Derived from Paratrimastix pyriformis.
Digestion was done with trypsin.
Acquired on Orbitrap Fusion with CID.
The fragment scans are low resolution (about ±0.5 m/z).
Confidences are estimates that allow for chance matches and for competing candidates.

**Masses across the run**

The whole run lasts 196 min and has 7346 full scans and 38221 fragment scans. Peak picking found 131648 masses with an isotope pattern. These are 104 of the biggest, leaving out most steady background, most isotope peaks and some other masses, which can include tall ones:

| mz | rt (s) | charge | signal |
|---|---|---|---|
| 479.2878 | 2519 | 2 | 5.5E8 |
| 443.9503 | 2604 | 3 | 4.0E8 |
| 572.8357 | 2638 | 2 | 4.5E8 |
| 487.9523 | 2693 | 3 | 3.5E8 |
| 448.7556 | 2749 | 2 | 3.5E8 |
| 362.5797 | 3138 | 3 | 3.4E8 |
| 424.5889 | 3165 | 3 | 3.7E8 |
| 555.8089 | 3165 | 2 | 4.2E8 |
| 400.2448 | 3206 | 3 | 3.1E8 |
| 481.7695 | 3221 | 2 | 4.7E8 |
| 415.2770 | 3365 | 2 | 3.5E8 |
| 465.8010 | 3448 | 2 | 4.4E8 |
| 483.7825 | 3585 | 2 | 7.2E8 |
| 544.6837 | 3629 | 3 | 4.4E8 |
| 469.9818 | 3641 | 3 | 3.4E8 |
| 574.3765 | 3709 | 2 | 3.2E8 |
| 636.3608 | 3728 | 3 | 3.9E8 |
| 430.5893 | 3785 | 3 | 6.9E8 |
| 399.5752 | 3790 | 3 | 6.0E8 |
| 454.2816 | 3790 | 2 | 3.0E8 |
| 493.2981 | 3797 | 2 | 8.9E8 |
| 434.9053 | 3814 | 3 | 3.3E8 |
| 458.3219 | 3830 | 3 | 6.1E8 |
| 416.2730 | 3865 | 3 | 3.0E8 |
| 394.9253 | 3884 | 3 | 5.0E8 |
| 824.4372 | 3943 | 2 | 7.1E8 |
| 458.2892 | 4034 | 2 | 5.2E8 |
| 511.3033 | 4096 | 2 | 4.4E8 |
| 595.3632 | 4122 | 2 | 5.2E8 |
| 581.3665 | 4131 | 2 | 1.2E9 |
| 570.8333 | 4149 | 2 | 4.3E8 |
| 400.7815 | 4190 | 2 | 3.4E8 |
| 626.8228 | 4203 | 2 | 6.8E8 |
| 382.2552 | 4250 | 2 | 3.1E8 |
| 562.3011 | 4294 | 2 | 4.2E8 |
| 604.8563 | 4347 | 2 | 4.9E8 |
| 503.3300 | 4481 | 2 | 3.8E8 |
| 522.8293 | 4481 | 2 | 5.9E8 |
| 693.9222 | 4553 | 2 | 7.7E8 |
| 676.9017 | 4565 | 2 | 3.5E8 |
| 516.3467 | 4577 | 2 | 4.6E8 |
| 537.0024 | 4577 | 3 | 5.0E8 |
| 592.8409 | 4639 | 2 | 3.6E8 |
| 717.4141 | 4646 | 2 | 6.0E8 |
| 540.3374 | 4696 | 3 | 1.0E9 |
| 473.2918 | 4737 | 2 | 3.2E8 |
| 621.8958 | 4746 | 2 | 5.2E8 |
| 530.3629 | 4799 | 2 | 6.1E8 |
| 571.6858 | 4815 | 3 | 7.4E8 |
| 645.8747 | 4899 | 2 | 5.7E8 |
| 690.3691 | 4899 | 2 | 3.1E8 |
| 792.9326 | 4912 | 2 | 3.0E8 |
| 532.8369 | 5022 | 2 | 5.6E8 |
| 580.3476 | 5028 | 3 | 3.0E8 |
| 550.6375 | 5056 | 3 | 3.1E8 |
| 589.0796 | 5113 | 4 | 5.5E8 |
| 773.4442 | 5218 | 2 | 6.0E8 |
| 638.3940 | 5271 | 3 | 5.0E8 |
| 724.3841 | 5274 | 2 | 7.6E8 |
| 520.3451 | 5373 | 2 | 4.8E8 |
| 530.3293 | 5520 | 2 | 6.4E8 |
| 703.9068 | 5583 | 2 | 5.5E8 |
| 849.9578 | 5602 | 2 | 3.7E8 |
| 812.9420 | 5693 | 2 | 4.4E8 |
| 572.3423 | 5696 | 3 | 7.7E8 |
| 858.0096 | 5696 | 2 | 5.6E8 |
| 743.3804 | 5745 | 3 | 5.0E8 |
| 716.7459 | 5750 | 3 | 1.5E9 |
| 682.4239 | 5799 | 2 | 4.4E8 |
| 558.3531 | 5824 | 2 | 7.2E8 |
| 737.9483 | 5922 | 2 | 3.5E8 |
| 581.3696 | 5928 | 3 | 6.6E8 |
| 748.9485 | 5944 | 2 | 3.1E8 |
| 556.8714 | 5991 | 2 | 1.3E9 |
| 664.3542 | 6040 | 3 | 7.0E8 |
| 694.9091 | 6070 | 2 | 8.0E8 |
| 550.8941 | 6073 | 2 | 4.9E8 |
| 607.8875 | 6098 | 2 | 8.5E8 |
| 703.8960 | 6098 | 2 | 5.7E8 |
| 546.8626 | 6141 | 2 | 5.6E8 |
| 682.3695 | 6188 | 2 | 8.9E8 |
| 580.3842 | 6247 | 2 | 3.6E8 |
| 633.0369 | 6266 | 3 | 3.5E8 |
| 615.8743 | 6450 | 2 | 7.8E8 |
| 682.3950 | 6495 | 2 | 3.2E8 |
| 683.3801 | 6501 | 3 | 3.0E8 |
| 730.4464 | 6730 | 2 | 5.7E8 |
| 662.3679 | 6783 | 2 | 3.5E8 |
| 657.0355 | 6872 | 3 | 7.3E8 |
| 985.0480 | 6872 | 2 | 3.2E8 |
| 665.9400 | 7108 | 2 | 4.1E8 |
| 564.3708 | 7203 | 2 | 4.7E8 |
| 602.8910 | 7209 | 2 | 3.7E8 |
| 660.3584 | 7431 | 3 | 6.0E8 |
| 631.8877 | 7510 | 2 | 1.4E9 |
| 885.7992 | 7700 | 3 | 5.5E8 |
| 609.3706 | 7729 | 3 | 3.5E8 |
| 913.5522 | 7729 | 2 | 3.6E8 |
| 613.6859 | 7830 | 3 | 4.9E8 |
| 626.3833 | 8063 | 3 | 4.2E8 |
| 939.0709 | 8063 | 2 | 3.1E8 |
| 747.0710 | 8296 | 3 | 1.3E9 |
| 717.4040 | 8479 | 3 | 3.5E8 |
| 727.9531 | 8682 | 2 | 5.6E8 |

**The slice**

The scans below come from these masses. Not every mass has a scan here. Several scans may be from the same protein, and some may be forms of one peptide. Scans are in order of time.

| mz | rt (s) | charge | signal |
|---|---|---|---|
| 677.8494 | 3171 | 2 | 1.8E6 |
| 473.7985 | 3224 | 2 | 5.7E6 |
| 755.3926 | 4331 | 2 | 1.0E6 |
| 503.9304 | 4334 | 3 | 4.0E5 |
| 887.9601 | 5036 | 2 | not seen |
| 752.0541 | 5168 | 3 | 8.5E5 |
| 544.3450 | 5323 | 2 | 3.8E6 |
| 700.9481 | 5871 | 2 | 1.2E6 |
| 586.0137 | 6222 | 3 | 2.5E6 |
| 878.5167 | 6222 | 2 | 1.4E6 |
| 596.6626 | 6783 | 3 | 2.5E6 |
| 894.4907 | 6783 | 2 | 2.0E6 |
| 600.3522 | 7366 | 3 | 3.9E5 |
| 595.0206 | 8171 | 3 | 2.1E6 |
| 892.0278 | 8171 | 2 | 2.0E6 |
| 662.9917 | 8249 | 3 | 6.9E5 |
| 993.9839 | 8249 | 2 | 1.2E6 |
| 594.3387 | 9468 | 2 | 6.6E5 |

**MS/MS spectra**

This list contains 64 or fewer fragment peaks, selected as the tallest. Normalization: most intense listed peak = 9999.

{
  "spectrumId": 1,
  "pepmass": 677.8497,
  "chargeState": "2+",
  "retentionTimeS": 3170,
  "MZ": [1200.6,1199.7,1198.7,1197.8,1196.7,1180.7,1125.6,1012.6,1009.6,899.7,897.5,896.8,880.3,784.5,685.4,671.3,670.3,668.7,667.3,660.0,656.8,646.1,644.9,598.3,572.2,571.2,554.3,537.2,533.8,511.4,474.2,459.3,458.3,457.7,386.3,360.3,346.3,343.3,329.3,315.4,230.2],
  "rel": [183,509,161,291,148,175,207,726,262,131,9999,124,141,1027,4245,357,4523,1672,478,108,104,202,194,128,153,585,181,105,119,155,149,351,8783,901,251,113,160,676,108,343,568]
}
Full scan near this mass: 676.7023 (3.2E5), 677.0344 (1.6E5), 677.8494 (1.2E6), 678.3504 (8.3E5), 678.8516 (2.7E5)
ID: (+229.16)-LDPDNPQGGGR [99%]
Annotated peaks: 315.4 [a(1)] | 343.3 [b(1)] | 346.3 [y(4)] | 458.3 [b(2)] | 459.3 [b(2) M+1] | 668.7 [precursor-H2O^2] | 670.3 [b(4)] | 671.3 [b(4) M+1] | 685.4 [y(7)] | 784.5 [b(5)] | 897.5 [y(9)] | 1009.6 [b(7)] | 1012.6 [y(10)] | 1180.7 [b(10)]

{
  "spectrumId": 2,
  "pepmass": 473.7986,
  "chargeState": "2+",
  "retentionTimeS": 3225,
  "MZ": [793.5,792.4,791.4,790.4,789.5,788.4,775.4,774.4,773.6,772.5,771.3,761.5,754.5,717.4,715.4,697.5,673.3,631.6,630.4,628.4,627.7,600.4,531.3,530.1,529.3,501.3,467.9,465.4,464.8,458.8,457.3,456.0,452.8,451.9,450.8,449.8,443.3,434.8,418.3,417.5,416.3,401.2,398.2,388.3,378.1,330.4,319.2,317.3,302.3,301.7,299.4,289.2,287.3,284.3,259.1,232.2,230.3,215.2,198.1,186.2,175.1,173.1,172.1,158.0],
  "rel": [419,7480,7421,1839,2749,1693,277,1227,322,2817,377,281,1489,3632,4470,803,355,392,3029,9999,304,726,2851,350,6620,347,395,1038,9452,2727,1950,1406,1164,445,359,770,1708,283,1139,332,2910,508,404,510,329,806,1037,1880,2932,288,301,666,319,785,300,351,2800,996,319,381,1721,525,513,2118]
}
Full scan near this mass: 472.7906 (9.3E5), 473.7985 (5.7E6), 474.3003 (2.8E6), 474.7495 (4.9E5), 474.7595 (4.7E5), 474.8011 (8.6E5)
ID: (+229.16)-SVLVSGR [99%]
Annotated peaks: 158.0 [y(1)-NH3] | 175.1 [y(1)] | 215.2 [y(2)-NH3] | 232.2 [y(2)] | 289.2 [a(1)] | 317.3 [b(1)] | 319.2 [y(3)] | 388.3 [a(2)] | 398.2 [b(2)-H2O] | 401.2 [y(4)-NH3] | 416.3 [b(2)] | 418.3 [y(4)] | 464.8 [precursor-H2O^2] | 501.3 [a(3)] | 529.3 [b(3)] | 531.3 [y(5)] | 600.4 [a(4)] | 628.4 [b(4)] | 630.4 [y(6)] | 697.5 [b(5)-H2O] | 715.4 [b(5)] | 754.5 [b(6)-H2O] | 772.5 [b(6)] | 773.6 [b(6) M+1]

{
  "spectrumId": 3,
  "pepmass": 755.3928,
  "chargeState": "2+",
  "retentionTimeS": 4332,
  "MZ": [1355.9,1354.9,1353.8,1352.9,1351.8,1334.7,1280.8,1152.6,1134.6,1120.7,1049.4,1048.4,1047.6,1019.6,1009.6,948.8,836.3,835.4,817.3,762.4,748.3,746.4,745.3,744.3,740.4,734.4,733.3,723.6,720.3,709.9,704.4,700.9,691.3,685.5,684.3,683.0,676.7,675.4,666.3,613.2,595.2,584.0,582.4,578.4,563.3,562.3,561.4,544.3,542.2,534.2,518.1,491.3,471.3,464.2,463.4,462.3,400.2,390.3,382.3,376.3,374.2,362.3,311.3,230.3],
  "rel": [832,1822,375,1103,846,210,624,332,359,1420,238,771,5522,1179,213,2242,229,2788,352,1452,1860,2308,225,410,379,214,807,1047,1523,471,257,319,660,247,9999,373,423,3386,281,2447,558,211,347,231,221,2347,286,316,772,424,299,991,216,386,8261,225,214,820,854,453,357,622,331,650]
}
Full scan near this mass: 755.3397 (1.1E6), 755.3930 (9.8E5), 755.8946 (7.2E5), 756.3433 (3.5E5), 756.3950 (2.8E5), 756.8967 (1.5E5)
ID: (+229.16)-C(+57.02)TAWSPDSK(+229.16) [99%]
Annotated peaks: 362.3 [a(1)] | 376.3 [y(1)] | 390.3 [b(1)] | 463.4 [y(2)] | 464.2 [y(2) M+1] | 491.3 [b(2)] | 534.2 [a(3)] | 544.3 [b(3)-H2O] | 561.4 [y(3)-NH3] | 562.3 [b(3)] | 563.3 [b(3) M+1] | 578.4 [y(3)] | 675.4 [y(4)] | 720.3 [a(4)] | 746.4 [precursor-H2O^2] | 748.3 [b(4)] | 762.4 [y(5)] | 835.4 [b(5)] | 836.3 [b(5) M+1] | 1019.6 [y(7)] | 1047.6 [b(7)] | 1048.4 [b(7) M+1] | 1120.7 [y(8)] | 1134.6 [b(8)]

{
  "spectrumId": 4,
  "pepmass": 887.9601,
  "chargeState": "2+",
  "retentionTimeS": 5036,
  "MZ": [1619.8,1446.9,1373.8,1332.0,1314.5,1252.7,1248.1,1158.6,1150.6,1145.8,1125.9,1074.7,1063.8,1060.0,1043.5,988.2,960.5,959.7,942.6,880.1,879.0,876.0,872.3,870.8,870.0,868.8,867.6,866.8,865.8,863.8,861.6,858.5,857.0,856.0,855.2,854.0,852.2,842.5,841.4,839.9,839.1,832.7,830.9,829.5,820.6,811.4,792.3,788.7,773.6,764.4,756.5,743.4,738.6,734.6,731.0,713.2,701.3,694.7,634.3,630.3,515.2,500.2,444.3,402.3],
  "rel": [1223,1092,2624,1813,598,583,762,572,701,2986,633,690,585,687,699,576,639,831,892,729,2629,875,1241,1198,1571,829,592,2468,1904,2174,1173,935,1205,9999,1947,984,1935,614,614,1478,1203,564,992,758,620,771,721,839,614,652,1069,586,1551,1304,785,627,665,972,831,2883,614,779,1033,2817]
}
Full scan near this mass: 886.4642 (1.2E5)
ID: (+229.16)-VDADASATLGGADGAVR [99%]
Annotated peaks: 402.3 [y(4)] | 444.3 [b(2)] | 630.3 [b(4)] | 701.3 [b(5)] | 788.7 [b(6)] | 841.4 [b(7)-H2O] | 879.0 [precursor-H2O^2] | 942.6 [b(8)-H2O] | 960.5 [b(8)] | 1074.7 [y(12)] | 1145.8 [y(13)] | 1332.0 [y(15)] | 1373.8 [b(13)] | 1446.9 [y(16)]

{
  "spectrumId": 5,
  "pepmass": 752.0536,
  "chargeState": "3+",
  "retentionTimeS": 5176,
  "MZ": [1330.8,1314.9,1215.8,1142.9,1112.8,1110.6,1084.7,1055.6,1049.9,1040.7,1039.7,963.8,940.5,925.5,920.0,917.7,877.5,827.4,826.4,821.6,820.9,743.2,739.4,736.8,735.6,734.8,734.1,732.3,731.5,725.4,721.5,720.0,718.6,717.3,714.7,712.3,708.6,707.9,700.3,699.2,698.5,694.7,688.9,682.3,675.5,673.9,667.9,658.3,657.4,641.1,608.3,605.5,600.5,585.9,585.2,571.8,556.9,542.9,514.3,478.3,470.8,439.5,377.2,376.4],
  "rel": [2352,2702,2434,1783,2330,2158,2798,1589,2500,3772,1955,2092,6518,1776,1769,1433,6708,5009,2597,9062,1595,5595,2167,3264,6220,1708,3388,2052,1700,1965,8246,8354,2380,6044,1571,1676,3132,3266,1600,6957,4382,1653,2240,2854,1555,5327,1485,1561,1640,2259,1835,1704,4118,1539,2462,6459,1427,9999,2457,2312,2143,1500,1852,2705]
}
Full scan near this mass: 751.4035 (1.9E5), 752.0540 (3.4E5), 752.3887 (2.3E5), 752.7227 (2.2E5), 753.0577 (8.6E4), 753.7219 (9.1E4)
ID: (+229.16)-VQQLQEEMVLQGQHSDR [99%]
Annotated peaks: 470.8 [y(8)^2] | 514.3 [y(4)] | 585.2 [b(3)] | 585.9 [y(10)^2] | 608.3 [b(8)^2] | 682.3 [y(6)-NH3] | 698.5 [b(4)] | 699.2 [y(6)] | 700.3 [y(6) M+1] | 714.7 [b(10)^2 or y(12)^2] | 826.4 [b(5) or y(14)-H2O^2] | 827.4 [y(7)] | 940.5 [y(8)] | 963.8 [y(16)^2] | 1039.7 [y(9)] | 1040.7 [b(16)^2] | 1084.7 [b(7)] | 1215.8 [b(8)] | 1314.9 [b(9)]

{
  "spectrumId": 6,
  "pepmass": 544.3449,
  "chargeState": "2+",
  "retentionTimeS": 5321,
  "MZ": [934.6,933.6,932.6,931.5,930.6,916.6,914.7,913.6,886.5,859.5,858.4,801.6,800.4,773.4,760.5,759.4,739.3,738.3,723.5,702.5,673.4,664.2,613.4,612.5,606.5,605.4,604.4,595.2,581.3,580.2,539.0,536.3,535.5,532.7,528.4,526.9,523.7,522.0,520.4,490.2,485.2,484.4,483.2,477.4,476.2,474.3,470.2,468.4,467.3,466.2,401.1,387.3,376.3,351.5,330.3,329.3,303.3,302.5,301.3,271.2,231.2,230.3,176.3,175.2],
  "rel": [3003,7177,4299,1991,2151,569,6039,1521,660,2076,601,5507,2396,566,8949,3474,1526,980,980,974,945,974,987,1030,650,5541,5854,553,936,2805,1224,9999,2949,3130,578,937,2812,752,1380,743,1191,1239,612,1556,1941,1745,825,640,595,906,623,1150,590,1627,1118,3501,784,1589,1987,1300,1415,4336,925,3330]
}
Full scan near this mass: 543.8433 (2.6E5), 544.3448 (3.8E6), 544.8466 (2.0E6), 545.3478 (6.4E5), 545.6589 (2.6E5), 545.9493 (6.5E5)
ID: (+229.16)-VFQPVIR [99%]
Annotated peaks: 175.2 [y(1)] | 271.2 [y(2)-NH3] | 301.3 [a(1)] | 329.3 [b(1)] | 387.3 [y(3)] | 476.2 [b(2)] | 484.4 [y(4)] | 535.5 [precursor-H2O^2] | 536.3 [precursor-NH3^2] | 595.2 [y(5)-NH3] | 604.4 [b(3)] | 612.5 [y(5)] | 759.4 [y(6)] | 800.4 [b(5)] | 913.6 [b(6)]

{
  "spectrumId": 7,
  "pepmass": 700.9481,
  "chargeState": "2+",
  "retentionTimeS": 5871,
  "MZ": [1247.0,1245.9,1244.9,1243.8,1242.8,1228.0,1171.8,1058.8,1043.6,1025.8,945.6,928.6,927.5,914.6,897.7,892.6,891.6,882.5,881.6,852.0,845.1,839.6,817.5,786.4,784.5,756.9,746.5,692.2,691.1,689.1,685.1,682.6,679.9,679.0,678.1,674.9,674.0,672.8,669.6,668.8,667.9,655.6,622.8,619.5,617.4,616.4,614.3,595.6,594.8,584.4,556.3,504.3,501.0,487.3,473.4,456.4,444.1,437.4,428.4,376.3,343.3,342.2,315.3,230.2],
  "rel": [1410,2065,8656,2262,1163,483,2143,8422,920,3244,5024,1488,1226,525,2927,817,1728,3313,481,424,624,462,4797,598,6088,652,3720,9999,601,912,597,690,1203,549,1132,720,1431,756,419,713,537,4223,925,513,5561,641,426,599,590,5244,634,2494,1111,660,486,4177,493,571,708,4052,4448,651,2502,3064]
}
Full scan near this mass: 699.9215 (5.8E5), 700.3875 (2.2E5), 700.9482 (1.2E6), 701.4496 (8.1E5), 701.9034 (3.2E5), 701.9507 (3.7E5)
ID: (+229.16)-LLQAELQK(+229.16) [99%]
Annotated peaks: 315.3 [a(1)] | 343.3 [b(1)] | 376.3 [y(1)] | 428.4 [a(2)] | 456.4 [b(2)] | 473.4 [y(6)^2] | 487.3 [y(2)-NH3] | 504.3 [y(2)] | 556.3 [a(3)] | 584.4 [b(3)] | 617.4 [y(3)] | 655.6 [b(4)] | 692.2 [precursor-H2O^2] | 746.5 [y(4)] | 784.5 [b(5)] | 817.5 [y(5)] | 897.7 [b(6)] | 927.5 [y(6)-H2O] | 928.6 [y(6)-NH3] | 945.6 [y(6)] | 1025.8 [b(7)] | 1058.8 [y(7)]

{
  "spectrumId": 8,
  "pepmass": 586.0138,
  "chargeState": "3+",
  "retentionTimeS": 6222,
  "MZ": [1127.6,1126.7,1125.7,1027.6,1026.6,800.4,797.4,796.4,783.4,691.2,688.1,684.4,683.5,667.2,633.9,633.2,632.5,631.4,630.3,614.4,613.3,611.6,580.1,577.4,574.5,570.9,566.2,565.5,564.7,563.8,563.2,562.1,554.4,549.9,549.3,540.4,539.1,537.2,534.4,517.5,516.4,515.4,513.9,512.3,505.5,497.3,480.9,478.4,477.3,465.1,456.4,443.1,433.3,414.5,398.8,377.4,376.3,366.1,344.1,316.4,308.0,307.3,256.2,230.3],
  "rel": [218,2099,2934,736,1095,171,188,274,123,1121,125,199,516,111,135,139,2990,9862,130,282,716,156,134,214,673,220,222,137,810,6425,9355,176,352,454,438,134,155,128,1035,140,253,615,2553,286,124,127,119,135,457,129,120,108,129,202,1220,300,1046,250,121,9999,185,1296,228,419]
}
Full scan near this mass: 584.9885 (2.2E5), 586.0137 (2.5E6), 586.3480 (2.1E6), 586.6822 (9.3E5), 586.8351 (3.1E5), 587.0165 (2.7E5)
ID: (+229.16)-LATPAIDDVPGTK(+229.16) [99%]
Annotated peaks: 316.4 [y(4)^2] | 376.3 [y(1)] | 377.4 [y(1) M+1] | 398.8 [b(6)^2] | 477.3 [y(2)] | 478.4 [y(2) M+1] | 513.9 [b(8)^2] | 515.4 [b(3)] | 534.4 [y(3)] | 554.4 [b(9)-H2O^2] | 563.2 [b(9)^2] | 631.4 [y(4)] | 632.5 [y(4) M+1] | 683.5 [b(5)] | 684.4 [b(5) M+1] | 691.2 [b(12)^2] | 796.4 [b(6)] | 1026.6 [b(8)] | 1027.6 [b(8) M+1] | 1125.7 [b(9)] | 1126.7 [b(9) M+1]

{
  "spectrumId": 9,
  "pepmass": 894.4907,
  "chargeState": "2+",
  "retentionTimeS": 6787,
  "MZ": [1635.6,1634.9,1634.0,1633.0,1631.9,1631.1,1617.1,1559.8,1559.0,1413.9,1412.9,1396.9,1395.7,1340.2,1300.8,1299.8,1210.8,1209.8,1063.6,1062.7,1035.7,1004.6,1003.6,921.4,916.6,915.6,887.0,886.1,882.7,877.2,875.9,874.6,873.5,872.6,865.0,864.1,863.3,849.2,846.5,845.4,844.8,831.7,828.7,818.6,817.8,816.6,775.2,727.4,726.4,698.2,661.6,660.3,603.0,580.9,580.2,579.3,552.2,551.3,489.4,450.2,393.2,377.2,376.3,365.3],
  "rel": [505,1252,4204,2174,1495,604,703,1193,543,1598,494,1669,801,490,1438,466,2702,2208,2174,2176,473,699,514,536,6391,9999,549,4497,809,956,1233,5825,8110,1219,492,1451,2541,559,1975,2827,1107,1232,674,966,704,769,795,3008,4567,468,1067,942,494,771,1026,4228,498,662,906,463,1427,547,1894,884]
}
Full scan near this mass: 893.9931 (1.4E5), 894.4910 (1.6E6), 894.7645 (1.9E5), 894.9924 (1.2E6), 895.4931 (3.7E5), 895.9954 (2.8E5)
ID: (+229.16)-YGEFFPGTGNIK(+229.16) [99%]
Annotated peaks: 365.3 [a(1)] | 376.3 [y(1)] | 377.2 [y(1) M+1] | 393.2 [b(1)] | 450.2 [b(2)] | 489.4 [y(2)] | 551.3 [a(3)] | 579.3 [b(3)] | 580.2 [b(3) M+1] | 660.3 [y(4)] | 726.4 [b(4)] | 818.6 [y(6)] | 845.4 [a(5)] | 873.5 [b(5)] | 874.6 [b(5) M+1] | 915.6 [y(7)] | 916.6 [y(7) M+1] | 1062.7 [y(8)] | 1209.8 [y(9)] | 1299.8 [b(10)] | 1395.7 [y(11)] | 1412.9 [b(11)]

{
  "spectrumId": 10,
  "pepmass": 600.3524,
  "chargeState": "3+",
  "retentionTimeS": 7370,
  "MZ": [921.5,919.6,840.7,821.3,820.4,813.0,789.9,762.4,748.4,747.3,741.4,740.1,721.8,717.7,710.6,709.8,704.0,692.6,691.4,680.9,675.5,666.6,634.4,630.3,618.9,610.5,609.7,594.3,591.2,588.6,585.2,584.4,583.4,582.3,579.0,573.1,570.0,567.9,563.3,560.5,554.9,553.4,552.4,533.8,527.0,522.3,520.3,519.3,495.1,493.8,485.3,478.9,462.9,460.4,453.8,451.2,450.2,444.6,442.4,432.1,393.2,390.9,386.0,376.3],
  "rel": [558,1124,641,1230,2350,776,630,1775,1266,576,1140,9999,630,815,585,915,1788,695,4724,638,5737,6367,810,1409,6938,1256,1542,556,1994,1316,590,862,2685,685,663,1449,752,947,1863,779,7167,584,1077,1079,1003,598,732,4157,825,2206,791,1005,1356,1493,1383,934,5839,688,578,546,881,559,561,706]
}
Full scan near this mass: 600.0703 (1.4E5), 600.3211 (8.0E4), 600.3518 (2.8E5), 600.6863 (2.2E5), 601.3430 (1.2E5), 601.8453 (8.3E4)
ID: (+229.16)-LVLPQSGLAGALGAM(+15.99)R [99%]
Annotated peaks: 393.2 [y(3)] | 442.4 [b(2)] | 450.2 [y(4)] | 451.2 [y(4) M+1] | 519.3 [b(8)^2] | 554.9 [b(9)^2] | 563.3 [y(5)] | 583.4 [b(10)^2] | 618.9 [b(11)^2] | 634.4 [y(6)] | 666.6 [b(12)-H2O^2] | 675.5 [b(12)^2] | 691.4 [y(7)] | 692.6 [y(7) M+1] | 704.0 [b(13)^2] | 762.4 [y(8) or b(5)-H2O] | 813.0 [b(15)^2]

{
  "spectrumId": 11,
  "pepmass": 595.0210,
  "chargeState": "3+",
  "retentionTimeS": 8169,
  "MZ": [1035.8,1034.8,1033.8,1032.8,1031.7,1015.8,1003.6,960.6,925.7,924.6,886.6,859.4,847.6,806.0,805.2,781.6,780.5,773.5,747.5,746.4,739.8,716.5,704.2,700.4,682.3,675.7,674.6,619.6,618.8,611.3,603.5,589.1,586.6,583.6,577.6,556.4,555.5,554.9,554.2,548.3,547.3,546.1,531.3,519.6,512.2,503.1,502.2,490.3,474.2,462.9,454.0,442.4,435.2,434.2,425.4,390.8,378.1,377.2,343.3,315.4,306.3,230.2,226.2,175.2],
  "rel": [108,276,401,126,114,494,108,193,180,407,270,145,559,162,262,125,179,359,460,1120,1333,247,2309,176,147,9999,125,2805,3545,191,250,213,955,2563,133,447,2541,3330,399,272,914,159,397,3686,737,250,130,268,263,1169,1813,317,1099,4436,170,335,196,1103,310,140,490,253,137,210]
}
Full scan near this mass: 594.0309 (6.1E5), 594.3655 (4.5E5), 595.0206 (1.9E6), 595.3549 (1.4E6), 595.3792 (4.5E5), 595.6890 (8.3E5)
Against scan 10, the neutral mass is about 15.99 Da lighter. Shared peaks include that scan's b(2), b(8)^2, b(9)^2, b(10)^2, b(11)^2, b(12)^2 and b(13)^2. Shifted by that mass, divided by the ion's charge: scan 10's b(15)^2 to 805.2, y(3) to 377.2, y(4) to 434.2, y(5) to 547.3.
ID: (+229.16)-LVLPQSGLAGALGAMR [99%]
Annotated peaks: 175.2 [y(1)] | 306.3 [y(2)] | 343.3 [b(1)] | 377.2 [y(3)] | 378.1 [y(3) M+1] | 434.2 [y(4)] | 435.2 [y(4) M+1] | 442.4 [b(2)] | 462.9 [b(7)^2] | 519.6 [b(8)^2] | 547.3 [y(5)] | 548.3 [y(5) M+1] | 554.9 [b(9)^2] | 555.5 [b(3)] | 556.4 [b(3) M+1] | 583.6 [b(10)^2] | 618.8 [b(11)^2] | 675.7 [b(12)^2] | 704.2 [b(13)^2] | 739.8 [b(14)^2] | 746.4 [y(8)] | 747.5 [y(8) M+1] | 805.2 [b(15)^2] | 924.6 [b(7)] | 925.7 [b(7) M+1] | 1003.6 [y(11)]

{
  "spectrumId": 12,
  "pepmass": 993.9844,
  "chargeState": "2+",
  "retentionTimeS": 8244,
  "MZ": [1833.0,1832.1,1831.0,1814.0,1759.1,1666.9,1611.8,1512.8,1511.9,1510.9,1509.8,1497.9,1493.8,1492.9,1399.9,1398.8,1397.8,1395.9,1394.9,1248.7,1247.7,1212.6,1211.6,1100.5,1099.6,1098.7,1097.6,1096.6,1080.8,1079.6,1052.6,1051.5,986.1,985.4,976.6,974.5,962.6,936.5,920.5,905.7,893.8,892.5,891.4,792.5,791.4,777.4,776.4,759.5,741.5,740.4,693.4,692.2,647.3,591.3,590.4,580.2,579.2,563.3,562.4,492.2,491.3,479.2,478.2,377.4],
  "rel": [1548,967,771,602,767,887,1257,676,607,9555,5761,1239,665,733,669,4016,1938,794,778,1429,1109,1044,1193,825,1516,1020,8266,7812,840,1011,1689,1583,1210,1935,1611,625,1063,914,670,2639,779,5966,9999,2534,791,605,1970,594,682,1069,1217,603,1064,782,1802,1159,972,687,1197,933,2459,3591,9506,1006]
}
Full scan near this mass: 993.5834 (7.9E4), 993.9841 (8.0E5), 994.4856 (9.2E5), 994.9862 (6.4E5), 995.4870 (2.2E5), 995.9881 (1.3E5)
ID: (+229.16)-FNVGEDC(+57.02)PVFDGVFR [99%]
Annotated peaks: 377.4 [b(1)] | 478.2 [y(4)] | 479.2 [y(4) M+1] | 491.3 [b(2)] | 492.2 [b(2) M+1] | 562.4 [a(3)] | 590.4 [b(3)] | 591.3 [b(3) M+1] | 647.3 [b(4)] | 740.4 [y(6)] | 759.5 [b(5)-NH3] | 776.4 [b(5)] | 777.4 [b(5) M+1] | 891.4 [b(6)] | 892.5 [b(6) M+1] | 936.5 [y(8)] | 1051.5 [b(7)] | 1079.6 [y(9)-NH3] | 1080.8 [y(9)-NH3 M+1] | 1096.6 [y(9)] | 1211.6 [y(10)] | 1212.6 [y(10) M+1] | 1247.7 [b(9)] | 1394.9 [b(10)] | 1395.9 [b(10) M+1] | 1397.8 [y(12)] | 1492.9 [b(11)-NH3] | 1493.8 [b(11)-NH3 M+1] | 1509.8 [b(11)]

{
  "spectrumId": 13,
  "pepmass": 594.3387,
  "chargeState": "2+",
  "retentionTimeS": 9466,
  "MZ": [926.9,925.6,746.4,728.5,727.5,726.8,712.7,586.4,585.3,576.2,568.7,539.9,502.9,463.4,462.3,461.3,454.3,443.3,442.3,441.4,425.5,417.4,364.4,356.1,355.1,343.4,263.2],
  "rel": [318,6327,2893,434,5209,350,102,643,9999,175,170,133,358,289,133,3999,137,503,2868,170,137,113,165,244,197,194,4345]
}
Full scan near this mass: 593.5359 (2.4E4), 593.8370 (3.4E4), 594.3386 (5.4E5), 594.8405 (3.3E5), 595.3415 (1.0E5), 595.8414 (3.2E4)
ID: (+229.16)-LVPGMPTPF [99%]
Annotated peaks: 263.2 [y(2)] | 442.3 [b(2)] | 461.3 [y(4)] | 462.3 [y(4) M+1] | 585.3 [precursor-H2O^2] | 727.5 [b(5)] | 746.4 [y(7)] | 925.6 [b(7)]

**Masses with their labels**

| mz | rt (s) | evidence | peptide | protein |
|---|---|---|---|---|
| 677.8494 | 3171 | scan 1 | (+229.16)-LDPDNPQGGGR | Voltage-gated potassium channel subunit beta (A0ABQ8UMT1) |
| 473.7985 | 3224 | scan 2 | (+229.16)-SVLVSGR | U3 small nucleolar RNA-associated protein 18 (A0ABQ8UPA9) |
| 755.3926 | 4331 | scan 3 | (+229.16)-C(+57.02)TAWSPDSK(+229.16) | Voltage-gated potassium channel subunit beta (A0ABQ8UMT1) |
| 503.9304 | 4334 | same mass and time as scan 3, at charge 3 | (+229.16)-C(+57.02)TAWSPDSK(+229.16) | Voltage-gated potassium channel subunit beta (A0ABQ8UMT1) |
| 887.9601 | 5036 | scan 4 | (+229.16)-VDADASATLGGADGAVR | U3 small nucleolar RNA-associated protein 18 (A0ABQ8UPA9) |
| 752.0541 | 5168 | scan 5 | (+229.16)-VQQLQEEMVLQGQHSDR | Uncharacterized protein (A0ABQ8UIV0) |
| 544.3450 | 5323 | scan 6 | (+229.16)-VFQPVIR | histone deacetylase (A0ABQ8URG7) |
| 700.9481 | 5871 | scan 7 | (+229.16)-LLQAELQK(+229.16) | Uncharacterized protein (A0ABQ8UIV0) |
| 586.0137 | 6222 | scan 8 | (+229.16)-LATPAIDDVPGTK(+229.16) | Voltage-gated potassium channel subunit beta (A0ABQ8UMT1) |
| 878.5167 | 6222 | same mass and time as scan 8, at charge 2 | (+229.16)-LATPAIDDVPGTK(+229.16) | Voltage-gated potassium channel subunit beta (A0ABQ8UMT1) |
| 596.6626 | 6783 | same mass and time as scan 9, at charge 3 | (+229.16)-YGEFFPGTGNIK(+229.16) | histone deacetylase (A0ABQ8URG7) |
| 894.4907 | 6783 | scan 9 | (+229.16)-YGEFFPGTGNIK(+229.16) | histone deacetylase (A0ABQ8URG7) |
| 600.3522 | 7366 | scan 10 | (+229.16)-LVLPQSGLAGALGAM(+15.99)R | Uncharacterized protein (A0ABQ8UBK2) |
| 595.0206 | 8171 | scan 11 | (+229.16)-LVLPQSGLAGALGAMR | Uncharacterized protein (A0ABQ8UBK2) |
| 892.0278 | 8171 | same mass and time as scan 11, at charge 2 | (+229.16)-LVLPQSGLAGALGAMR | Uncharacterized protein (A0ABQ8UBK2) |
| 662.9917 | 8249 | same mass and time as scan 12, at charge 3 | (+229.16)-FNVGEDC(+57.02)PVFDGVFR | histone deacetylase (A0ABQ8URG7) |
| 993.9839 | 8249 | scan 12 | (+229.16)-FNVGEDC(+57.02)PVFDGVFR | histone deacetylase (A0ABQ8URG7) |
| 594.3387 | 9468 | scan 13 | (+229.16)-LVPGMPTPF | Uncharacterized protein (A0ABQ8UBK2) |

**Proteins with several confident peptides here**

- Scans 1, 3 and 8: 3 peptides of Voltage-gated potassium channel subunit beta (PAPYR_4164, A0ABQ8UMT1). These scans cover residues 43-53, 154-162 and 186-198 of its 459 residues.
- Scans 2 and 4: 2 peptides of U3 small nucleolar RNA-associated protein 18 (PAPYR_4973, A0ABQ8UPA9). These scans cover residues 164-180 and 260-266 of its 521 residues.
- Scans 5 and 7: 2 peptides of Uncharacterized protein (PAPYR_4950, A0ABQ8UIV0). These scans cover residues 308-324 and 418-425 of its 531 residues.
- Scans 6, 9 and 12: 3 peptides of histone deacetylase (PAPYR_2884, A0ABQ8URG7). These scans cover residues 90-104, 197-208 and 236-242 of its 851 residues.
- Scans 10, 11 and 13: 2 peptides of Uncharacterized protein (PAPYR_7973, A0ABQ8UBK2). These scans cover residues 322-330 and 443-458 of its 643 residues.